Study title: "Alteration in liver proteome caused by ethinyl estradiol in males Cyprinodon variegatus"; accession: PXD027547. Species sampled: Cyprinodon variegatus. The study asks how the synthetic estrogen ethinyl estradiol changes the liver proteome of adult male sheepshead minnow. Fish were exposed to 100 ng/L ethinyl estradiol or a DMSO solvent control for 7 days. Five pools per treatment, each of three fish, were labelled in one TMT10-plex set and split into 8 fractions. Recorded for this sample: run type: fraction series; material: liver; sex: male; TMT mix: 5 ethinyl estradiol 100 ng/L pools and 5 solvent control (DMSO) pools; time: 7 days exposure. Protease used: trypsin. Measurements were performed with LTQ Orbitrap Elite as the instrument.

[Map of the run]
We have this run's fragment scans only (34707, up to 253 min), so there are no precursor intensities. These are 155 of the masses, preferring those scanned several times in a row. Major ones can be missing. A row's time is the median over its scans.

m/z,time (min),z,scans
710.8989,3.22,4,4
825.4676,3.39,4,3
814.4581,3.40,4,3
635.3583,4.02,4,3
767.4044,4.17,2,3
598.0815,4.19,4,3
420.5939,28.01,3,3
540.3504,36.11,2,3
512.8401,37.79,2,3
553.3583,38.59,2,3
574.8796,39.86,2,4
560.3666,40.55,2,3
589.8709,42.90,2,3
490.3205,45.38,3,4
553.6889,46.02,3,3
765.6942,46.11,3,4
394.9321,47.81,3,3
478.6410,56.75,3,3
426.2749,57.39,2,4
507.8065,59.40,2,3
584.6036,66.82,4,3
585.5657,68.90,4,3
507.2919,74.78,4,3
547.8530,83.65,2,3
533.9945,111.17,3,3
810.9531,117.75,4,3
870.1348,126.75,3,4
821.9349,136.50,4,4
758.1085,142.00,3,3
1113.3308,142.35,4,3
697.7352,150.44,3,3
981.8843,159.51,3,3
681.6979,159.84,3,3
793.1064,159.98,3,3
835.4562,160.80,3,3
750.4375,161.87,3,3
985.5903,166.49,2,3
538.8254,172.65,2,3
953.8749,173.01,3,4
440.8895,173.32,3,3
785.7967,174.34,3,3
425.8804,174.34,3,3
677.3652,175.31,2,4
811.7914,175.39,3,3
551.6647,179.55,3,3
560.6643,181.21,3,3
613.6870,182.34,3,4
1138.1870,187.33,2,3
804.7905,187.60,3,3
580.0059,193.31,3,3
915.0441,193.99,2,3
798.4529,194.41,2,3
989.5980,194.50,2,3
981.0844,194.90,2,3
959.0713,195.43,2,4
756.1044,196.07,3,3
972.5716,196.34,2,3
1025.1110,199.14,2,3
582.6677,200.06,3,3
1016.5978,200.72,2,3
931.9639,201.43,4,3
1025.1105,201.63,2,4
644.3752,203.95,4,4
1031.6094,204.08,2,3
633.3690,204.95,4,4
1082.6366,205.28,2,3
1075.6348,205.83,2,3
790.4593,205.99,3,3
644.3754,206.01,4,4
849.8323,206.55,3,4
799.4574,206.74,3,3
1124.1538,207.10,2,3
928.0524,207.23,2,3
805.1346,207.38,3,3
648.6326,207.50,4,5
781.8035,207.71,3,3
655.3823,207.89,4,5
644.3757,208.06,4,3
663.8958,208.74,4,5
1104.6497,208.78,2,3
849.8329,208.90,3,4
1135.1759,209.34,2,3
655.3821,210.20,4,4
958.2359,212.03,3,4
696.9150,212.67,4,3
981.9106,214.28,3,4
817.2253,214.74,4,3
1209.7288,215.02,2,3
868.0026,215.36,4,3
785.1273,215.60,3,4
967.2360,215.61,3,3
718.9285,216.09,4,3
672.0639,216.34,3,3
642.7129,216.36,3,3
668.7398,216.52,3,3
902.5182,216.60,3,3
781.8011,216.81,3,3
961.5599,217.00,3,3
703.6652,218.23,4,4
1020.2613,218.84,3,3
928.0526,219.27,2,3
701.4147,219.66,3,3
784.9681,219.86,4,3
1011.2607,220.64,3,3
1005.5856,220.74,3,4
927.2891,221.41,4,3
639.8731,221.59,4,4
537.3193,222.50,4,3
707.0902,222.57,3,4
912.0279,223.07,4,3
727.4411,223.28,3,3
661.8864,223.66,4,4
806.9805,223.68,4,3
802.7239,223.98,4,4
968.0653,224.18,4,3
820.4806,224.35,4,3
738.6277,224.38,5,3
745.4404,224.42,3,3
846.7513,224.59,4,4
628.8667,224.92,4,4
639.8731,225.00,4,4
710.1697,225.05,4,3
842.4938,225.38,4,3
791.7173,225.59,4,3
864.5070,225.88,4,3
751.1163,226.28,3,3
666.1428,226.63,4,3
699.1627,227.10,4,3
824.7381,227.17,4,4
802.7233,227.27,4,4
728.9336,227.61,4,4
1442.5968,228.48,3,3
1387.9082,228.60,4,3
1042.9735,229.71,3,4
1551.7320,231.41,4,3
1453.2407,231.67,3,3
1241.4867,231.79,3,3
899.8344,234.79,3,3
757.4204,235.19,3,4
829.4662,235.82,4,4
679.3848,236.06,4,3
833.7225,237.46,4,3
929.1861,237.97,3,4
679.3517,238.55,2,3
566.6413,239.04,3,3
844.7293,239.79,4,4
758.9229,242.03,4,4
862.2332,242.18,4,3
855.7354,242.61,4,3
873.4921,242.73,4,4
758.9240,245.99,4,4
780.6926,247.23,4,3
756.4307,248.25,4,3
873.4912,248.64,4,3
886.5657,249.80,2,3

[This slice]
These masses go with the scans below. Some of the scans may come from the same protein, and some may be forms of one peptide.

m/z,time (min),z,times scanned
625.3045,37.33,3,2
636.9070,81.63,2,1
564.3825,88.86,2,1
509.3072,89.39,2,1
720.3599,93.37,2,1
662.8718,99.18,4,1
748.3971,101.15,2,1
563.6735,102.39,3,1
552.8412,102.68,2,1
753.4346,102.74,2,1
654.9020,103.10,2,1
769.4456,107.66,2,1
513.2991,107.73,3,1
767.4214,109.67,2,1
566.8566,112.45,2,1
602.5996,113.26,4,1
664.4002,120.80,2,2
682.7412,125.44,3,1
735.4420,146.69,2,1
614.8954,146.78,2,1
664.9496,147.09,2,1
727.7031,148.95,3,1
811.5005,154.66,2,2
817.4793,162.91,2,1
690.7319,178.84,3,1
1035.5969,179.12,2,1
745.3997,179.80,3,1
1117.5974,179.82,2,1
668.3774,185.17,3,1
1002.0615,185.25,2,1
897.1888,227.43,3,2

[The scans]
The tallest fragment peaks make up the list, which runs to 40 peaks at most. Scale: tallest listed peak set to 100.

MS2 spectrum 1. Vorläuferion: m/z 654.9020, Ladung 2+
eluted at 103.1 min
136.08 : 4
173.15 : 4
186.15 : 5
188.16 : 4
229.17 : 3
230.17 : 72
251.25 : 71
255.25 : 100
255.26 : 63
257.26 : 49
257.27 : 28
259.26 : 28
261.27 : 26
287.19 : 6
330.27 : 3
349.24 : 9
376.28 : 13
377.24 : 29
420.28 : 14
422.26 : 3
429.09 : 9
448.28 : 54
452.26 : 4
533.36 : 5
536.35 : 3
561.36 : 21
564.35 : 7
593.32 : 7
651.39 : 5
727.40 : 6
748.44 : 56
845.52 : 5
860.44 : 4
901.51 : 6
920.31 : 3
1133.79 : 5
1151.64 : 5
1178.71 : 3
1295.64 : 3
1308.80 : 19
Ranked matches:
1. [TMT6plex]-FAIPSSTK[TMT6plex]	secure
From: Si:dkey-256h2.1 (A0A3Q2D0Q9)
What each peak is:
376.28 y1
651.39 y4
748.44 y5
377.24 b1
448.28 b2
561.36 b3
422.26 y6-18(2+)
349.24 a1
420.28 a2
533.36 a3
1308.80 precursor
230.17 intact tag

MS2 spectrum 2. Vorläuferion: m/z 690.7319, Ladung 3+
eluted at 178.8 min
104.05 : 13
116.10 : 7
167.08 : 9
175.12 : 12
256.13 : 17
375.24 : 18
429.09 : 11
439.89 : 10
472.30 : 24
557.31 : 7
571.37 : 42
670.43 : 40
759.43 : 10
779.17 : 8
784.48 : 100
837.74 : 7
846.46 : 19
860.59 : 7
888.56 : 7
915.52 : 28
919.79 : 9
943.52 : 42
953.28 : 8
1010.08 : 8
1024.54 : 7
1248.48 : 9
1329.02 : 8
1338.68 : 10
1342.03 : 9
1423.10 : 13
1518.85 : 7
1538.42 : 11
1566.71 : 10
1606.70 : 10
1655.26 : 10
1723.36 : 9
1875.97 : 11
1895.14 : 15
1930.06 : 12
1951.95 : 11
Ranked matches:
1. [TMT6plex]-IEVVNMLVPSAVVDTVR	secure
From: Erlin-1 (A0A3Q2CD34)
What each peak is:
175.12 y1
375.24 y3
759.43 y7
846.46 y8
943.52 y9
472.30 b2
571.37 b3
670.43 b4
784.48 b5
915.52 b6
256.13 int PSA
104.05 imm(M)

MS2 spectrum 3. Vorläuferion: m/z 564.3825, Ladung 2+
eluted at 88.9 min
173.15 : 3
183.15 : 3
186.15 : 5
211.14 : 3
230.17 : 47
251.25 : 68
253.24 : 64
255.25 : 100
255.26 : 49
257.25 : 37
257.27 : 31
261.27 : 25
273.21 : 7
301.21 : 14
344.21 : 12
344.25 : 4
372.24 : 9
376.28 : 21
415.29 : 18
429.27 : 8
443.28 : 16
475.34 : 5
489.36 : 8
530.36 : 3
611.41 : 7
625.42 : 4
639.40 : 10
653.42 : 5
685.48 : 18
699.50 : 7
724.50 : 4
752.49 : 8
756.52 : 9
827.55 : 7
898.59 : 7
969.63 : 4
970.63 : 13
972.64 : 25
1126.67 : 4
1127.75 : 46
Ranked matches:
1. [TMT6plex]-AAGPLLK[TMT6plex]	probable
From: Mono-ADP ribosylhydrolase 1 (A0A3Q2CIA6)
What each peak is:
376.28 y1
489.36 y2
699.50 y4
756.52 y5
827.55 y6
301.21 b1
372.24 b2
429.27 b3
639.40 b5
752.49 b6
273.21 a1
344.25 a2
611.41 a5
724.50 a6
1127.75 precursor
230.17 intact tag

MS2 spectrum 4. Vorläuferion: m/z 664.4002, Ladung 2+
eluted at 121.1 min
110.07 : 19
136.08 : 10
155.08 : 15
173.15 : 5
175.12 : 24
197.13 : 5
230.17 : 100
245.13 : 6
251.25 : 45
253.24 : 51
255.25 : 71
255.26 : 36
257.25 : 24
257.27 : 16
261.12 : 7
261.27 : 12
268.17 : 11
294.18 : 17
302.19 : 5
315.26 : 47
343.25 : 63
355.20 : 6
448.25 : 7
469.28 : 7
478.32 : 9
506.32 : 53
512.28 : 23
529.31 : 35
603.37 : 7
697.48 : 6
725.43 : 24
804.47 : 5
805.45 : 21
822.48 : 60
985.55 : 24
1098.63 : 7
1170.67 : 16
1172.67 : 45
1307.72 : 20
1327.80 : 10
Ranked matches:
1. [TMT6plex]-LYPPVPGISR	secure
From: aromatase (A0A3Q2D765)
What each peak is:
175.12 y1
529.31 y5
725.43 y7
822.48 y8
985.55 y9
343.25 b1
506.32 b2
603.37 b3
245.13 y2-17
512.28 y5-17
804.47 y8-18
805.45 y8-17
315.26 a1
478.32 a2
1327.80 precursor
155.08 int PG
197.13 int PV
261.12 int YP
268.17 int PGI
294.18 int PPV
355.20 int PGIS
448.25 int PPVPG
136.08 imm(Y)
230.17 intact tag

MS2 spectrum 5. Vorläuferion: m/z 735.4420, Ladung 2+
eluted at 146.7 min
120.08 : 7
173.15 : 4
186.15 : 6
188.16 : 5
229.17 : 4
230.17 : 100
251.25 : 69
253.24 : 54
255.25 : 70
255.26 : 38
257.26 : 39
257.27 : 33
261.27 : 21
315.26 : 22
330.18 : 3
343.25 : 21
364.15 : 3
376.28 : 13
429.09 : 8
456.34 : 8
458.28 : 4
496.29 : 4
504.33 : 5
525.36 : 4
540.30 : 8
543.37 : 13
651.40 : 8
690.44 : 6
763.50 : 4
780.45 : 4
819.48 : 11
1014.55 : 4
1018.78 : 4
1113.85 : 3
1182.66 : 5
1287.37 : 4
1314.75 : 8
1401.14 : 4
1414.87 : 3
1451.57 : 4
Ranked matches:
1. [TMT6plex]-ILSFEFQK[TMT6plex]	secure
From: Endoplasmic reticulum transmembrane helix translocase (A0A3Q2FBU2)
What each peak is:
376.28 y1
504.33 y2
651.40 y3
780.45 y4
1014.55 y6
343.25 b1
456.34 b2
543.37 b3
690.44 b4
819.48 b5
525.36 b3-18
315.26 a1
120.08 imm(F)
230.17 intact tag

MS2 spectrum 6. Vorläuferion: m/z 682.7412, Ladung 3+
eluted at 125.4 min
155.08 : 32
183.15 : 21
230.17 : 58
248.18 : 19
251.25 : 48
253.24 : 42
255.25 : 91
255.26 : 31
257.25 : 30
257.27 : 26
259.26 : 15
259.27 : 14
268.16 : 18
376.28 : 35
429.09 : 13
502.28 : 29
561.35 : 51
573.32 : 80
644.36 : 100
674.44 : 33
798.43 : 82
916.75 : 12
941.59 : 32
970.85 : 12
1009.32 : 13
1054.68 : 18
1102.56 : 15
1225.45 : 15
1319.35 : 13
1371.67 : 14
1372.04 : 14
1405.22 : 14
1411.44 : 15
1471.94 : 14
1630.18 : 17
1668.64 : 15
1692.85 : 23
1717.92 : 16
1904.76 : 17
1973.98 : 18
Ranked matches:
1. [TMT6plex]-SGQAAPGPPLGPILGQK[TMT6plex]	secure
From: Large ribosomal subunit protein uL11 (A0A3Q2G165)
What each peak is:
376.28 y1
561.35 y3
674.44 y4
941.59 y7
1054.68 y8
502.28 b3
573.32 b4
644.36 b5
798.43 b7
268.16 int PLG
230.17 intact tag

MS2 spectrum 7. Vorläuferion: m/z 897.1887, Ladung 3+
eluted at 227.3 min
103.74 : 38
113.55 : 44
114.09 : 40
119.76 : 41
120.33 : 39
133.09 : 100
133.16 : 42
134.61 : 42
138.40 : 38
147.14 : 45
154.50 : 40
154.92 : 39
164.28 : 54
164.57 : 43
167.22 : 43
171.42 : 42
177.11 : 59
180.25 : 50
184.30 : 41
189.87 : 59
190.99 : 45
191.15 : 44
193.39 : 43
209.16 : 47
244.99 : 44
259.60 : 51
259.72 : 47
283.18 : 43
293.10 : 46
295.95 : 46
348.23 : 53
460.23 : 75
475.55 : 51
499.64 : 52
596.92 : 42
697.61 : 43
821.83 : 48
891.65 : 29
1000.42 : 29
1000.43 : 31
Ranked matches: unknown

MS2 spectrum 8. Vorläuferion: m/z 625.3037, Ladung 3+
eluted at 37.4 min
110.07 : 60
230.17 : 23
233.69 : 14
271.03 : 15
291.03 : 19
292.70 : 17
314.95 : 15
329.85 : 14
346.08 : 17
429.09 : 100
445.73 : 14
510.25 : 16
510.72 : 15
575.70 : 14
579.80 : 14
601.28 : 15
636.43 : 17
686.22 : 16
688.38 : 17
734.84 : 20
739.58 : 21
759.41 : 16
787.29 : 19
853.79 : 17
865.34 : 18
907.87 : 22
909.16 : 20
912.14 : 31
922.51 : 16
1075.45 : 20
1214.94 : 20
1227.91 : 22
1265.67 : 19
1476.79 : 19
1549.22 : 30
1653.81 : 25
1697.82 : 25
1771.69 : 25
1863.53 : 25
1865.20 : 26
Ranked matches:
1. [TMT6plex]-QTTQAHLAC[Carbamidomethyl]NC[Carbamidomethyl]NAR	uncertain
From: VWFD domain-containing protein (A0A3Q2DNR5), if the peptide is right
What each peak is:
865.34 y7
688.38 b4
759.41 b5
110.07 imm(H)
230.17 intact tag

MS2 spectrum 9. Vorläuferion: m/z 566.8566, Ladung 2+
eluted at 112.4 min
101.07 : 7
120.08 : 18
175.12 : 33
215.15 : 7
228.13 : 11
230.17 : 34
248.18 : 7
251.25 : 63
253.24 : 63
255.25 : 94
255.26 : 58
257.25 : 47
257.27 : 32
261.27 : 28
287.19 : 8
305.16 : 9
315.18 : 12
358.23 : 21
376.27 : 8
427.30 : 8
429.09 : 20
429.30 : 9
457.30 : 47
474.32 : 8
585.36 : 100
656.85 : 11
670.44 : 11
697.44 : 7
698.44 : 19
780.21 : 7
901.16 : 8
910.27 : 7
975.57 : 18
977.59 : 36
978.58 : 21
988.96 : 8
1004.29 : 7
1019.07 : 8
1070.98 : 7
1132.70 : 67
Ranked matches:
1. [TMT6plex]-GAVQIIFR	secure
From: Propionyl-CoA carboxylase beta chain, mitochondrial (A0A3Q2DBE6)
What each peak is:
175.12 y1
287.19 b1
358.23 b2
457.30 b3
585.36 b4
698.44 b5
305.16 y2-17
429.30 a3
670.44 a5
1132.70 precursor
101.07 imm(Q)
120.08 imm(F)
230.17 intact tag

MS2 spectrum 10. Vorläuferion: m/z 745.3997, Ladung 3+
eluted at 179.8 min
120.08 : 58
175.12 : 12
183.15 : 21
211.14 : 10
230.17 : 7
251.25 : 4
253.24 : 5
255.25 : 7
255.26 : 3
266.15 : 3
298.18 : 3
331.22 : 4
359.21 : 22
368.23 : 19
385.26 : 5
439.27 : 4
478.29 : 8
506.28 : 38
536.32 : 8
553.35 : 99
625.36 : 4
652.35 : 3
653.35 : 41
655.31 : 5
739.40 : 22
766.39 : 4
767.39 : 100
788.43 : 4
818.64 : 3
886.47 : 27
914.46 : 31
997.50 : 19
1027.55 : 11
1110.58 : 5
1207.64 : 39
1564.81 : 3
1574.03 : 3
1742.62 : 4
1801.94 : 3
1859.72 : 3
Ranked matches:
1. [TMT6plex]-EFFNFLPLSNQDPAPIR	secure
From: Propionyl-CoA carboxylase beta chain, mitochondrial (A0A3Q2DBE6)
What each peak is:
175.12 y1
385.26 y3
553.35 y5
997.50 y9
1110.58 y10
1207.64 y11
359.21 b1
506.28 b2
653.35 b3
767.39 b4
914.46 b5
1027.55 b6
368.23 y3-17
439.27 y4-17
536.32 y5-17
1564.81 y14-17
331.22 a1
478.29 a2
625.36 a3
886.47 a5
739.40 precursor-18(3+)
183.15 int LP-28
211.14 int LP
266.15 int PAP
298.18 int PLS
655.31 int PLSNQD
120.08 imm(F)
230.17 intact tag

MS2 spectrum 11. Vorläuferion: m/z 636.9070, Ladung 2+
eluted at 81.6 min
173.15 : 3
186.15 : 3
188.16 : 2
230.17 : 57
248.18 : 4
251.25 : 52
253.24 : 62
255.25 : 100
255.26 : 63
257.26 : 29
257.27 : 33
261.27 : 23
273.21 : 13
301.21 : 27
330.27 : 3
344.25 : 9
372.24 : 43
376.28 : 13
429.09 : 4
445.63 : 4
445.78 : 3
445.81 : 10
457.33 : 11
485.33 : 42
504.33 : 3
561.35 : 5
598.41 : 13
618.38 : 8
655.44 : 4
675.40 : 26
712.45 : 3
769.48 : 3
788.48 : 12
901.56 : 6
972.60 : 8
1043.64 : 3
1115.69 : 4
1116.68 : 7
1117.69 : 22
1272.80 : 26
Ranked matches:
1. [TMT6plex]-AALIGGGQK[TMT6plex]	secure
From: Propionyl-CoA carboxylase beta chain, mitochondrial (A0A3Q2DBE6)
What each peak is:
376.28 y1
504.33 y2
561.35 y3
618.38 y4
675.40 y5
788.48 y6
901.56 y7
972.60 y8
301.21 b1
372.24 b2
485.33 b3
598.41 b4
655.44 b5
712.45 b6
769.48 b7
273.21 a1
344.25 a2
457.33 a3
1272.80 precursor
230.17 intact tag

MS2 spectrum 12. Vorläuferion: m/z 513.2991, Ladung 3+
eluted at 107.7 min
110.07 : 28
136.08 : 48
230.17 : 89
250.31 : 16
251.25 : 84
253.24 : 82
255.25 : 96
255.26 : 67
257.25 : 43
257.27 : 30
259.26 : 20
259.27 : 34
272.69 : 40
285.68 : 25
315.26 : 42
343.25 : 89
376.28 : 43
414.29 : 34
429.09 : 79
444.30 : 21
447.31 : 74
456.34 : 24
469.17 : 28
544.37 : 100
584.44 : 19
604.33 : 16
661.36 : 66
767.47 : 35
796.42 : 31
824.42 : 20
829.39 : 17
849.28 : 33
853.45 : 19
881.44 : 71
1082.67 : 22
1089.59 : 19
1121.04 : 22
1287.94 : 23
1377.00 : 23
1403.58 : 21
Ranked matches:
1. [TMT6plex]-ITC[Carbamidomethyl]GYGLPAK[TMT6plex]	secure
From: Mono-ADP ribosylhydrolase 1 (A0A3Q2CIA6)
What each peak is:
376.28 y1
447.31 y2
544.37 y3
272.69 y3(2+)
343.25 b1
444.30 b2
604.33 b3
661.36 b4
824.42 b5
881.44 b6
315.26 a1
796.42 a5
853.45 a6
136.08 imm(Y)
230.17 intact tag

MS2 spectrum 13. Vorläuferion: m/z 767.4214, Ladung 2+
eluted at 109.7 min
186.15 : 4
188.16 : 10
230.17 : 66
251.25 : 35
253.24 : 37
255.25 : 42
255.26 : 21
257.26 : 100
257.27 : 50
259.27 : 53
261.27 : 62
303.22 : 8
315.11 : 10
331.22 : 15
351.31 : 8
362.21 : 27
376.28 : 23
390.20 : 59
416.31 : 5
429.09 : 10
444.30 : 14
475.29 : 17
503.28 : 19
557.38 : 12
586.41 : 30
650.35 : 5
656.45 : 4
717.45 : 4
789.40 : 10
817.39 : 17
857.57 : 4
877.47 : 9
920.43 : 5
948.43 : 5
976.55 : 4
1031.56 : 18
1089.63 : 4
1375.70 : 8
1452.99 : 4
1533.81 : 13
Ranked matches:
1. [TMT6plex]-C[Carbamidomethyl]LPGC[Carbamidomethyl]MPIK[TMT6plex]	secure
From: VWFD domain-containing protein (A0A3Q2DNR5)
What each peak is:
376.28 y1
586.41 y3
717.45 y4
1031.56 y7
390.20 b1
503.28 b2
817.39 b5
948.43 b6
362.21 a1
475.29 a2
789.40 a5
315.11 int PGC[Carbamidomethyl]
230.17 intact tag

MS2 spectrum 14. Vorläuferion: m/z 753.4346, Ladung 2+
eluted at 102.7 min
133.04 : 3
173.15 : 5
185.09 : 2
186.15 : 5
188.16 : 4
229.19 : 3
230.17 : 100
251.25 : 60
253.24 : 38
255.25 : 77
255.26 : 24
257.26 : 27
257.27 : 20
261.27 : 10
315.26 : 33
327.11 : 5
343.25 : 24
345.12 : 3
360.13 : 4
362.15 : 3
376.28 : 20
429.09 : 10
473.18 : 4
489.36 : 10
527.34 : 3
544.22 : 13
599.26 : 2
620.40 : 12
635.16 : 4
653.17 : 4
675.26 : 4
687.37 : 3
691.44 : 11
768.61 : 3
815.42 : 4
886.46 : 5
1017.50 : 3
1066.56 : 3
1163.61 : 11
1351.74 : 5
Ranked matches:
1. [TMT6plex]-LPSC[Carbamidomethyl]QAMIK[TMT6plex]	secure
From: Flavin-containing monooxygenase (A0A3Q2DPN1)
What each peak is:
376.28 y1
489.36 y2
620.40 y3
691.44 y4
1066.56 y7
1163.61 y8
343.25 b1
527.34 b3
687.37 b4
815.42 b5
886.46 b6
1017.50 b7
315.26 a1
327.11 int PSC[Carbamidomethyl]-18
345.12 int PSC[Carbamidomethyl]
360.13 int C[Carbamidomethyl]QA
473.18 int PSC[Carbamidomethyl]Q
544.22 int PSC[Carbamidomethyl]QA
675.26 int PSC[Carbamidomethyl]QAM
133.04 imm(C(cam))
230.17 intact tag

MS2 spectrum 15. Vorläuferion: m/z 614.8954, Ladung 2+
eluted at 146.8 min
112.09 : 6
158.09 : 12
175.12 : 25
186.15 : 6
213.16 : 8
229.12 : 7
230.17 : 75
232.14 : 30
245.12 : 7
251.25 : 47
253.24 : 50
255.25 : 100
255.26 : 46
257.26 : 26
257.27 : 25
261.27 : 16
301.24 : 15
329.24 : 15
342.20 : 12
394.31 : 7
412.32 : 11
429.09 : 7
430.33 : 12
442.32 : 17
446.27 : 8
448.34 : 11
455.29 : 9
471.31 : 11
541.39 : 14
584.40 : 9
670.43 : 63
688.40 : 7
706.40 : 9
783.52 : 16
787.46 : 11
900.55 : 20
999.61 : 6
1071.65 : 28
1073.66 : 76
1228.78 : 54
Ranked matches:
1. [TMT6plex]-VLVEILASR	secure
From: Annexin (A0A3Q2DYM4)
What each peak is:
175.12 y1
446.27 y4
688.40 y6
787.46 y7
900.55 y8
329.24 b1
442.32 b2
541.39 b3
670.43 b4
783.52 b5
158.09 y1-17
245.12 y2-17
301.24 a1
1228.78 precursor
342.20 int LVE
455.29 int LVEI
112.09 imm(R-17)
230.17 intact tag

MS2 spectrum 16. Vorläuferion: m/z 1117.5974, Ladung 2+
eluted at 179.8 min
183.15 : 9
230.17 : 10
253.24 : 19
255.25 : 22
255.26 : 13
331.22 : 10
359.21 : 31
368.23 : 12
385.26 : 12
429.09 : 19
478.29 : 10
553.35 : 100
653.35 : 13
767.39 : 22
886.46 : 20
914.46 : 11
Same neutral mass as scan 10, at another charge and at about the same time. The peaks in common include that scan's b1, b3, b4, b5, y3 and y5.
Ranked matches:
1. [TMT6plex]-EFFNFLPLSNQDPAPIR	probable
From: Propionyl-CoA carboxylase beta chain, mitochondrial (A0A3Q2DBE6)
What each peak is:
385.26 y3
553.35 y5
359.21 b1
653.35 b3
767.39 b4
914.46 b5
368.23 y3-17
331.22 a1
478.29 a2
886.46 a5
230.17 intact tag

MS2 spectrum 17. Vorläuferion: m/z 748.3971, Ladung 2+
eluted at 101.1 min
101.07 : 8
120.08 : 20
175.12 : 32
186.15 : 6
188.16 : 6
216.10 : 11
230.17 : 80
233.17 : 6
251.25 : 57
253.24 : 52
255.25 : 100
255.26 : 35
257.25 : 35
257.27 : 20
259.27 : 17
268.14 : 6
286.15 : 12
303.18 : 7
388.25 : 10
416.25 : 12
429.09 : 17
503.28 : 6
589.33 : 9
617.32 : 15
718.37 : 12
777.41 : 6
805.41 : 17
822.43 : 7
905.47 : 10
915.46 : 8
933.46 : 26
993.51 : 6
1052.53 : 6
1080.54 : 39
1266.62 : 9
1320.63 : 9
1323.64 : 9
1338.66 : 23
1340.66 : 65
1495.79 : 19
Ranked matches:
1. [TMT6plex]-WSNTSQFIQR	secure
From: Cytochrome P450, family 7, subfamily B, polypeptide 1 (A0A3Q2DRL7)
What each peak is:
175.12 y1
303.18 y2
993.51 y8
416.25 b1
503.28 b2
617.32 b3
718.37 b4
805.41 b5
933.46 b6
1080.54 b7
286.15 y2-17
915.46 b6-18
388.25 a1
589.33 a3
777.41 a5
905.47 a6
1052.53 a7
1495.79 precursor
101.07 imm(Q)
120.08 imm(F)
230.17 intact tag

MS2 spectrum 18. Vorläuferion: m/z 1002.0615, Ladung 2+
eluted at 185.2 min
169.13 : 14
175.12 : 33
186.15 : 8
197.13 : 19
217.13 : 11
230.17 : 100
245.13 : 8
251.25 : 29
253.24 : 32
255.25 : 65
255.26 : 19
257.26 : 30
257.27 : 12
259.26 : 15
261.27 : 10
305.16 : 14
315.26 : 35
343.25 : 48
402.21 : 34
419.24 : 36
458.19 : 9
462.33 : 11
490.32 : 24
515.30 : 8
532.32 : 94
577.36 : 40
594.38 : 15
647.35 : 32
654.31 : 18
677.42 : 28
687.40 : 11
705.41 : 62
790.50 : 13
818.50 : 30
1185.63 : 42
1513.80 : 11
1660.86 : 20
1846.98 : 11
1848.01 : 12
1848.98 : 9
Ranked matches:
1. [TMT6plex]-LFSQIPVINDDLPFR	secure
From: Flavin-containing monooxygenase (A0A3Q2DPN1)
What each peak is:
175.12 y1
419.24 y3
532.32 y4
647.35 y5
1185.63 y10
1513.80 y13
1660.86 y14
343.25 b1
490.32 b2
577.36 b3
705.41 b4
818.50 b5
305.16 y2-17
402.21 y3-17
515.30 y4-17
687.40 b4-18
315.26 a1
462.33 a2
677.42 a4
790.50 a5
169.13 int PV-28
197.13 int PV
217.13 int PF-28
245.13 int PF
458.19 int INDD
654.31 int PVINDD
230.17 intact tag

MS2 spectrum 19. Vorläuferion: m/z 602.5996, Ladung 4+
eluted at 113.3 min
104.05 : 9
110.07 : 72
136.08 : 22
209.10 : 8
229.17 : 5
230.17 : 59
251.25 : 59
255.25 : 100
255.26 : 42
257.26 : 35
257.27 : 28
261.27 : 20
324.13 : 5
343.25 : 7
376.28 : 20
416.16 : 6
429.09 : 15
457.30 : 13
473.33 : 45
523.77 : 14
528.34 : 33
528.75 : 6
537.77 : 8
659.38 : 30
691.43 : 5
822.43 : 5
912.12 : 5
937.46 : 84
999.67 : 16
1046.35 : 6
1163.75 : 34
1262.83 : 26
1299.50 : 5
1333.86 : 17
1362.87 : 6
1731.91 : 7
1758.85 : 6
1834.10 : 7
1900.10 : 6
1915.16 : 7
Ranked matches:
1. [TMT6plex]-LNAMYDHAVYGLK[TMT6plex]PK[TMT6plex]	secure
From: Flavin-containing monooxygenase (A0A3Q2DPN1)
What each peak is:
376.28 y1
473.33 y2
1163.75 y6
1262.83 y7
1333.86 y8
343.25 b1
457.30 b2
528.34 b3
659.38 b4
822.43 b5
937.46 b6
537.77 b7(2+)
209.10 int HA
324.13 int DHA
416.16 int YDH
691.43 int YGLK[TMT6plex]
104.05 imm(M)
110.07 imm(H)
136.08 imm(Y)
230.17 intact tag

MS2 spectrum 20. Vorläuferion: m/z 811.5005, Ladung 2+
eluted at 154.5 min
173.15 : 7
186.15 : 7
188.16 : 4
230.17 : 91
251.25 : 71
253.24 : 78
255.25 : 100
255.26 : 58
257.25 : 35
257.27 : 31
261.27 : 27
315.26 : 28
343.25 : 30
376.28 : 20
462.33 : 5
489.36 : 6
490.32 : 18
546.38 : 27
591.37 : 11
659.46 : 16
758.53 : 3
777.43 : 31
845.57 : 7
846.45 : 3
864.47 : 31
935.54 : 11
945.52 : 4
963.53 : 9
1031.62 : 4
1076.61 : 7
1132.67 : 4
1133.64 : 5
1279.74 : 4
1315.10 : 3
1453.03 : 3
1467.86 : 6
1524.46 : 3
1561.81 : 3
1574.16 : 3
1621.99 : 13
Ranked matches:
1. [TMT6plex]-LFTADSVIGLK[TMT6plex]	secure
From: Coatomer subunit delta (A0A3Q2CR23)
What each peak is:
376.28 y1
489.36 y2
546.38 y3
659.46 y4
758.53 y5
845.57 y6
1031.62 y8
1132.67 y9
1279.74 y10
343.25 b1
490.32 b2
591.37 b3
777.43 b5
864.47 b6
963.53 b7
1076.61 b8
1133.64 b9
846.45 b6-18
945.52 b7-18
315.26 a1
462.33 a2
935.54 a7
1621.99 precursor
230.17 intact tag

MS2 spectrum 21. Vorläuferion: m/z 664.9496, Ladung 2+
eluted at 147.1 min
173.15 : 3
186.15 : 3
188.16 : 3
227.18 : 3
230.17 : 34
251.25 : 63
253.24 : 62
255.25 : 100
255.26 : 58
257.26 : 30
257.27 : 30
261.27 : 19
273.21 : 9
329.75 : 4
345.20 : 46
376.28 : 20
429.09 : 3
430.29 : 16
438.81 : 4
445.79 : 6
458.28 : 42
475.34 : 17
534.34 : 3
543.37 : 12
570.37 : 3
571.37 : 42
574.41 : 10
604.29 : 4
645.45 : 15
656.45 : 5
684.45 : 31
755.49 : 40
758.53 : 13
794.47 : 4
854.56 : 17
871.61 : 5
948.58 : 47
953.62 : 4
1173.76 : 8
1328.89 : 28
Ranked matches:
1. [TMT6plex]-DLLLAVVK[TMT6plex]	secure
From: Annexin (A0A3Q2DYM4)
What each peak is:
376.28 y1
475.34 y2
574.41 y3
645.45 y4
758.53 y5
871.61 y6
345.20 b1
458.28 b2
571.37 b3
684.45 b4
755.49 b5
854.56 b6
953.62 b7
430.29 a2
543.37 a3
656.45 a4
1328.89 precursor
230.17 intact tag

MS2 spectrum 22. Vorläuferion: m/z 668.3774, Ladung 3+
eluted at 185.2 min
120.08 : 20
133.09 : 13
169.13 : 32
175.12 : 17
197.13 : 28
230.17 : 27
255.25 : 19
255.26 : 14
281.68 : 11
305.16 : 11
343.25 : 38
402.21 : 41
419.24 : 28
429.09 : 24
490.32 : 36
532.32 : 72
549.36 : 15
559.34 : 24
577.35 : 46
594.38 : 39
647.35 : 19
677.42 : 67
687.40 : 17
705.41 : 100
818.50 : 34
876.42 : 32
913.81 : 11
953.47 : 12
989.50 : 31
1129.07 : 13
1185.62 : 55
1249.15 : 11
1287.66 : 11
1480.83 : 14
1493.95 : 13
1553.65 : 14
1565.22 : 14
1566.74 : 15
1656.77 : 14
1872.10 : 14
The same neutral mass as scan 18, in a different charge state and at about the same time. The peaks in common include scan 18's b3, b4, b5, y1, y3, y4, y5 and y10.
Ranked matches:
1. [TMT6plex]-LFSQIPVINDDLPFR	secure
From: Flavin-containing monooxygenase (A0A3Q2DPN1)
What each peak is:
175.12 y1
419.24 y3
532.32 y4
647.35 y5
876.42 y7
989.50 y8
1185.62 y10
343.25 b1
490.32 b2
577.35 b3
705.41 b4
818.50 b5
305.16 y2-17
402.21 y3-17
559.34 b3-18
687.40 b4-18
549.36 a3
677.42 a4
169.13 int PV-28
197.13 int PV
120.08 imm(F)
230.17 intact tag

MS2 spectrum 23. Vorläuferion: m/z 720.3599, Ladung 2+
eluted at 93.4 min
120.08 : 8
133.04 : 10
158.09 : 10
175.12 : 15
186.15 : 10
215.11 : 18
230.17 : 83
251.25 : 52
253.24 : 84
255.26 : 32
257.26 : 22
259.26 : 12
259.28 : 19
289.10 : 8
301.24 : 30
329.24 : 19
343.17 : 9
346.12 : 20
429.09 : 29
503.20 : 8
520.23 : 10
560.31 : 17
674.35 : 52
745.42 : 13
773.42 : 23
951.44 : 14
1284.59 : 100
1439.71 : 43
Ranked matches:
1. [TMT6plex]-VC[Carbamidomethyl]ANVFC[Carbamidomethyl]GAGR	secure
From: Follistatin-related protein 1 (A0A3Q2D0D8)
What each peak is:
175.12 y1
520.23 y5
951.44 y9
329.24 b1
560.31 b3
674.35 b4
773.42 b5
158.09 y1-17
215.11 y2-17
343.17 y4-17
503.20 y5-17
301.24 a1
745.42 a5
1439.71 precursor
289.10 int C[Carbamidomethyl]GA
346.12 int C[Carbamidomethyl]AN
120.08 imm(F)
133.04 imm(C(cam))
230.17 intact tag

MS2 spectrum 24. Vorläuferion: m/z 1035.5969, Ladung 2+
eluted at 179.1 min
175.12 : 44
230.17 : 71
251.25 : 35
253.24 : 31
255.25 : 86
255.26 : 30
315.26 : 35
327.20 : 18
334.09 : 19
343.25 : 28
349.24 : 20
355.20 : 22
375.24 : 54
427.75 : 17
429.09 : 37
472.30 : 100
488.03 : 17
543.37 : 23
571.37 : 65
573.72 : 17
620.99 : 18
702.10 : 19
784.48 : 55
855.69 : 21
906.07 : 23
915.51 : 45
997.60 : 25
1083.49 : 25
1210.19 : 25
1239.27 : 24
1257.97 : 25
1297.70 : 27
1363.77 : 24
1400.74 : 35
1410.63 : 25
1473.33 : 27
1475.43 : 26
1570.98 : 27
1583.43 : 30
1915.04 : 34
The same neutral mass as scan 2, at another charge and at about the same time. Recurring here: that scan's b2, b3, b5, b6, y1 and y3.
Ranked matches:
1. [TMT6plex]-IEVVNMLVPSAVVDTVR	secure
From: Erlin-1 (A0A3Q2CD34)
What each peak is:
175.12 y1
375.24 y3
1400.74 y13
343.25 b1
472.30 b2
571.37 b3
784.48 b5
915.51 b6
315.26 a1
543.37 a3
355.20 int VPSA
230.17 intact tag

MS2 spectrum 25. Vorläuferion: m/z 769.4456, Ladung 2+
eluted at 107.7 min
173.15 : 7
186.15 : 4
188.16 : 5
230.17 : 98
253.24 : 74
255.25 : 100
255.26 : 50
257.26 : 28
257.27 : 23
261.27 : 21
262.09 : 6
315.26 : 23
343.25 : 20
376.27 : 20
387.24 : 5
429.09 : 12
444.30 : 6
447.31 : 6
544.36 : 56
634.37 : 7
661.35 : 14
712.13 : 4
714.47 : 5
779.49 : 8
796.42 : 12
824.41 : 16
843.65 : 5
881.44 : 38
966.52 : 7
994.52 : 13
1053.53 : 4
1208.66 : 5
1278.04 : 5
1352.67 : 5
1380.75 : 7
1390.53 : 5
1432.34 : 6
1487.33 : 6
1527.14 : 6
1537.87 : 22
Same neutral mass as scan 12, at another charge and at about the same time. Recurring here: scan 12's b1, b2, b4, b5, b6, y1, y2 and y3.
Ranked matches:
1. [TMT6plex]-ITC[Carbamidomethyl]GYGLPAK[TMT6plex]	secure
From: Mono-ADP ribosylhydrolase 1 (A0A3Q2CIA6)
What each peak is:
376.27 y1
447.31 y2
544.36 y3
714.47 y5
343.25 b1
444.30 b2
661.35 b4
824.41 b5
881.44 b6
994.52 b7
315.26 a1
796.42 a5
966.52 a7
1537.87 precursor
230.17 intact tag

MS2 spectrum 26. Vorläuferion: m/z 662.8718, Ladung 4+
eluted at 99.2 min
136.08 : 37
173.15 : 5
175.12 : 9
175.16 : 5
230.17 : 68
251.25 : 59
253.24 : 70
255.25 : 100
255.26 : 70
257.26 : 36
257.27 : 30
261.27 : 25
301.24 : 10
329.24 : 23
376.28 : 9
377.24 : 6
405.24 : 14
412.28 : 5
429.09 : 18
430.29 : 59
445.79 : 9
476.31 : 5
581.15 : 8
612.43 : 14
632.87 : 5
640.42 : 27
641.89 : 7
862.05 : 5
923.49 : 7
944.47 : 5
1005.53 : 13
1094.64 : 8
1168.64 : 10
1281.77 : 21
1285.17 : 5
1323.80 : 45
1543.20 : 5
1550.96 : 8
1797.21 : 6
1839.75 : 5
Ranked matches:
1. [TMT6plex]-VTPLYSGGTFDK[TMT6plex]DYNK[TMT6plex]R	probable
From: Si:dkey-256h2.1 (A0A3Q2D0Q9)
What each peak is:
175.12 y1
405.24 y4(2+)
1281.77 y6
923.49 y12(2+)
329.24 b1
430.29 b2
640.42 b4
632.87 y6-17(2+)
412.28 b2-18
301.24 a1
612.43 a4
136.08 imm(Y)
230.17 intact tag

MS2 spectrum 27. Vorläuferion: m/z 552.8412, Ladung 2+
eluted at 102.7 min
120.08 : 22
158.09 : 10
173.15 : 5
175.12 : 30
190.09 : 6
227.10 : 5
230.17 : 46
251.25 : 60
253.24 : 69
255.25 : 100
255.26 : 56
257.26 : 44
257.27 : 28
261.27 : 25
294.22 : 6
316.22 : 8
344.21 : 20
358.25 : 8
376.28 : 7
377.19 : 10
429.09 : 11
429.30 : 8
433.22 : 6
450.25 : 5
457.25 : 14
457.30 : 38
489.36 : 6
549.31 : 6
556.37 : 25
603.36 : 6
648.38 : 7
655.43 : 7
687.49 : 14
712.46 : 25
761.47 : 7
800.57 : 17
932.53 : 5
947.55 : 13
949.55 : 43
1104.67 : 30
Ranked matches:
1. [TMT6plex]-NIVVGFAR	secure
From: Propionyl-CoA carboxylase beta chain, mitochondrial (A0A3Q2DBE6)
What each peak is:
175.12 y1
450.25 y4
549.31 y5
648.38 y6
761.47 y7
344.21 b1
457.30 b2
556.37 b3
655.43 b4
712.46 b5
158.09 y1-17
433.22 y4-17
316.22 a1
429.30 a2
1104.67 precursor
120.08 imm(F)
230.17 intact tag

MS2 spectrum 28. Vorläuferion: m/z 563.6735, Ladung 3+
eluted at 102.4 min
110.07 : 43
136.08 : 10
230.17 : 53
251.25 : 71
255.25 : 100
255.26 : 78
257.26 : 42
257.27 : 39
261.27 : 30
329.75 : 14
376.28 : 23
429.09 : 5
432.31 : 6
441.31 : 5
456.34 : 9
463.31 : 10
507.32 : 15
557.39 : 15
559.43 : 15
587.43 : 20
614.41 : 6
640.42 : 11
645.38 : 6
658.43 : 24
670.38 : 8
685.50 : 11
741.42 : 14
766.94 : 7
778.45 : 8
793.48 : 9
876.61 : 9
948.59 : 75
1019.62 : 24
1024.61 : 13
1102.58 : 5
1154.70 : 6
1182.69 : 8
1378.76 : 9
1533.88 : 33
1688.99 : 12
Ranked matches:
1. [TMT6plex]-K[TMT6plex]VFDAYMK[TMT6plex]	secure
From: Annexin (A0A3Q2DYM4)
What each peak is:
376.28 y1
507.32 y2
670.38 y3
741.42 y4
1102.58 y7
587.43 b1
948.59 b4
1019.62 b5
1182.69 b6
559.43 a1
1154.70 a6
1688.99 precursor
136.08 imm(Y)
230.17 intact tag

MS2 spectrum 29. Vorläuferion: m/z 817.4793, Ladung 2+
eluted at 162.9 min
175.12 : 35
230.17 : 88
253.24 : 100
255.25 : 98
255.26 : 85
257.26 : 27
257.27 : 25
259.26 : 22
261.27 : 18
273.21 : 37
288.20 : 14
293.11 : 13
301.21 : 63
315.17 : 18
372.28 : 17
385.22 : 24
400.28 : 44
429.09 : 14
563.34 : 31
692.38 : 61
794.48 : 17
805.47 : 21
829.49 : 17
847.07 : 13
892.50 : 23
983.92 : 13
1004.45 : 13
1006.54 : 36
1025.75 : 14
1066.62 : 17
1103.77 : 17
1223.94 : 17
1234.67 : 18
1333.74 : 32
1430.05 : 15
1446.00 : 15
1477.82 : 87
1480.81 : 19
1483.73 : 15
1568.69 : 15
Ranked matches:
1. [TMT6plex]-AVYELSNLINLR	secure
From: aromatase (A0A3Q2D765)
What each peak is:
175.12 y1
288.20 y2
829.49 y7
1234.67 y10
1333.74 y11
301.21 b1
400.28 b2
563.34 b3
692.38 b4
805.47 b5
892.50 b6
1006.54 b7
385.22 y3-17
273.21 a1
372.28 a2
315.17 int LSN
230.17 intact tag

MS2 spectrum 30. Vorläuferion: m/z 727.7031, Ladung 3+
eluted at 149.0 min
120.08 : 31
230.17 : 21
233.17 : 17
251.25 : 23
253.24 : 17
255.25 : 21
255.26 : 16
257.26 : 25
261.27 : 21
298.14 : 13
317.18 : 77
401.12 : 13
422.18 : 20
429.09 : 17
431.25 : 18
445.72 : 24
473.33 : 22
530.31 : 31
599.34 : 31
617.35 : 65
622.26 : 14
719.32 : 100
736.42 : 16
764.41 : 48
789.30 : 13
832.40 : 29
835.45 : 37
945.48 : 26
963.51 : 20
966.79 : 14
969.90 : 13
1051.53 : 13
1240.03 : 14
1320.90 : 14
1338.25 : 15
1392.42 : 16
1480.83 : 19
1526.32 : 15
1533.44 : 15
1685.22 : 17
Ranked matches:
1. [TMT6plex]-NSVSFAQSWILPAESC[Carbamidomethyl]R	secure
From: a variant or close relative of VWFD domain-containing protein (A0A3Q2DNR5)
What each peak is:
422.18 y3
622.26 y5
719.32 y6
832.40 y7
945.48 y8
431.25 b2
530.31 b3
617.35 b4
764.41 b5
835.45 b6
963.51 b7
599.34 b4-18
736.42 a5
298.14 int PAE
120.08 imm(F)
230.17 intact tag

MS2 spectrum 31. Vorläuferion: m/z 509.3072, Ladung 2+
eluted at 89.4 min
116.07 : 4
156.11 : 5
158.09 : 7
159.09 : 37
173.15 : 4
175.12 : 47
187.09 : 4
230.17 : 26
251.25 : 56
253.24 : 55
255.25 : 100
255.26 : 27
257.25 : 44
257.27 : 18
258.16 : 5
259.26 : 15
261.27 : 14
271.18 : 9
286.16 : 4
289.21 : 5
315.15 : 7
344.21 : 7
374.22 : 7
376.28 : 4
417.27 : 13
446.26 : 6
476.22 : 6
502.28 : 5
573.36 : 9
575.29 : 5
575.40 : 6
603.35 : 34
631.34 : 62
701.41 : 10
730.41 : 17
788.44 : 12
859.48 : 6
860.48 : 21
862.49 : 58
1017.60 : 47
Ranked matches:
1. [TMT6plex]-SGAWVIR	probable
From: Flavin-containing monooxygenase (A0A3Q2DPN1)
What each peak is:
175.12 y1
573.36 y4
701.41 y6
374.22 b2
631.34 b4
730.41 b5
158.09 y1-17
271.18 y2-17
289.21 a1
417.27 a3
603.35 a4
1017.60 precursor
315.15 int GAW
159.09 imm(W)
230.17 intact tag

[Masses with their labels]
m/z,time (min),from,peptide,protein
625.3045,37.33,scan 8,[TMT6plex]-QTTQAHLAC[Carbamidomethyl]NC[Carbamidomethyl]NAR (uncertain),"VWFD domain-containing protein (A0A3Q2DNR5), if the peptide is right"
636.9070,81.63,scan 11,[TMT6plex]-AALIGGGQK[TMT6plex],"Propionyl-CoA carboxylase beta chain, mitochondrial (A0A3Q2DBE6)"
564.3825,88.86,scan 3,[TMT6plex]-AAGPLLK[TMT6plex],Mono-ADP ribosylhydrolase 1 (A0A3Q2CIA6)
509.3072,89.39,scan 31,[TMT6plex]-SGAWVIR,Flavin-containing monooxygenase (A0A3Q2DPN1)
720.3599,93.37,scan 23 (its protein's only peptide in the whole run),[TMT6plex]-VC[Carbamidomethyl]ANVFC[Carbamidomethyl]GAGR,Follistatin-related protein 1 (A0A3Q2D0D8) (rests on one peptide)
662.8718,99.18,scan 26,[TMT6plex]-VTPLYSGGTFDK[TMT6plex]DYNK[TMT6plex]R,Si:dkey-256h2.1 (A0A3Q2D0Q9)
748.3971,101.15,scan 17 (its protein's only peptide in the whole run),[TMT6plex]-WSNTSQFIQR,"Cytochrome P450, family 7, subfamily B, polypeptide 1 (A0A3Q2DRL7) (rests on one peptide)"
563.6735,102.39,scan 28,[TMT6plex]-K[TMT6plex]VFDAYMK[TMT6plex],Annexin (A0A3Q2DYM4)
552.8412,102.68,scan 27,[TMT6plex]-NIVVGFAR,"Propionyl-CoA carboxylase beta chain, mitochondrial (A0A3Q2DBE6)"
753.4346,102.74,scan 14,[TMT6plex]-LPSC[Carbamidomethyl]QAMIK[TMT6plex],Flavin-containing monooxygenase (A0A3Q2DPN1)
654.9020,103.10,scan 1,[TMT6plex]-FAIPSSTK[TMT6plex],Si:dkey-256h2.1 (A0A3Q2D0Q9)
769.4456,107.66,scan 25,[TMT6plex]-ITC[Carbamidomethyl]GYGLPAK[TMT6plex],Mono-ADP ribosylhydrolase 1 (A0A3Q2CIA6)
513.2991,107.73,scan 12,[TMT6plex]-ITC[Carbamidomethyl]GYGLPAK[TMT6plex],Mono-ADP ribosylhydrolase 1 (A0A3Q2CIA6)
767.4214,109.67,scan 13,[TMT6plex]-C[Carbamidomethyl]LPGC[Carbamidomethyl]MPIK[TMT6plex],VWFD domain-containing protein (A0A3Q2DNR5)
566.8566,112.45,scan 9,[TMT6plex]-GAVQIIFR,"Propionyl-CoA carboxylase beta chain, mitochondrial (A0A3Q2DBE6)"
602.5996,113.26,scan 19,[TMT6plex]-LNAMYDHAVYGLK[TMT6plex]PK[TMT6plex],Flavin-containing monooxygenase (A0A3Q2DPN1)
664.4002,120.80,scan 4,[TMT6plex]-LYPPVPGISR,aromatase (A0A3Q2D765)
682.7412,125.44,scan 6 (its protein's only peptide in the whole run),[TMT6plex]-SGQAAPGPPLGPILGQK[TMT6plex],Large ribosomal subunit protein uL11 (A0A3Q2G165) (rests on one peptide)
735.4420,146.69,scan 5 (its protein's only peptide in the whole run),[TMT6plex]-ILSFEFQK[TMT6plex],Endoplasmic reticulum transmembrane helix translocase (A0A3Q2FBU2) (rests on one peptide)
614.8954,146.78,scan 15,[TMT6plex]-VLVEILASR,Annexin (A0A3Q2DYM4)
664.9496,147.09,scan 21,[TMT6plex]-DLLLAVVK[TMT6plex],Annexin (A0A3Q2DYM4)
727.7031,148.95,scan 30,[TMT6plex]-NSVSFAQSWILPAESC[Carbamidomethyl]R,a variant or close relative of VWFD domain-containing protein (A0A3Q2DNR5)
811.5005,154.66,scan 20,[TMT6plex]-LFTADSVIGLK[TMT6plex],Coatomer subunit delta (A0A3Q2CR23)
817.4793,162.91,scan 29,[TMT6plex]-AVYELSNLINLR,aromatase (A0A3Q2D765)
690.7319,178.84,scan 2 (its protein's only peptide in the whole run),[TMT6plex]-IEVVNMLVPSAVVDTVR,Erlin-1 (A0A3Q2CD34) (rests on one peptide)
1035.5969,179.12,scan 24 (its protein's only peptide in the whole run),[TMT6plex]-IEVVNMLVPSAVVDTVR,Erlin-1 (A0A3Q2CD34) (rests on one peptide)
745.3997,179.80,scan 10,[TMT6plex]-EFFNFLPLSNQDPAPIR,"Propionyl-CoA carboxylase beta chain, mitochondrial (A0A3Q2DBE6)"
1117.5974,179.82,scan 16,[TMT6plex]-EFFNFLPLSNQDPAPIR,"Propionyl-CoA carboxylase beta chain, mitochondrial (A0A3Q2DBE6)"
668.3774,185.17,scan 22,[TMT6plex]-LFSQIPVINDDLPFR,Flavin-containing monooxygenase (A0A3Q2DPN1)
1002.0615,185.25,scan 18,[TMT6plex]-LFSQIPVINDDLPFR,Flavin-containing monooxygenase (A0A3Q2DPN1)
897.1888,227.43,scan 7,no label,-

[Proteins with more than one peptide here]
- Scans 1 and 26: 2 peptides of Si:dkey-256h2.1 (A0A3Q2D0Q9). These scans cover residues 511-527 and 533-540 of its 669 residues.
- Scans 3, 12 and 25: 2 peptides of Mono-ADP ribosylhydrolase 1 (A0A3Q2CIA6). These scans cover residues 225-231 and 247-256 of its 392 residues.
- Scans 4 and 29: 2 peptides of aromatase (A0A3Q2D765). These scans cover residues 220-231 and 382-391 of its 515 residues.
- Scans 9, 10, 11, 16 and 27: 4 peptides of Propionyl-CoA carboxylase beta chain, mitochondrial (A0A3Q2DBE6). These scans cover residues 66-74, 294-310, 360-367 and 488-495 of its 560 residues.
- Scans 13 and 30: 2 peptides of VWFD domain-containing protein (A0A3Q2DNR5) or of its close relatives. Scan 8 may belong here too.
- Scans 14, 18, 19, 22 and 31: 4 peptides of Flavin-containing monooxygenase (A0A3Q2DPN1). These scans cover residues 173-179, 216-230, 233-247 and 355-363 of its 507 residues.
- Scans 15, 21 and 28: 3 peptides of Annexin (A0A3Q2DYM4). These scans cover residues 107-115, 204-211 and 231-238 of its 317 residues.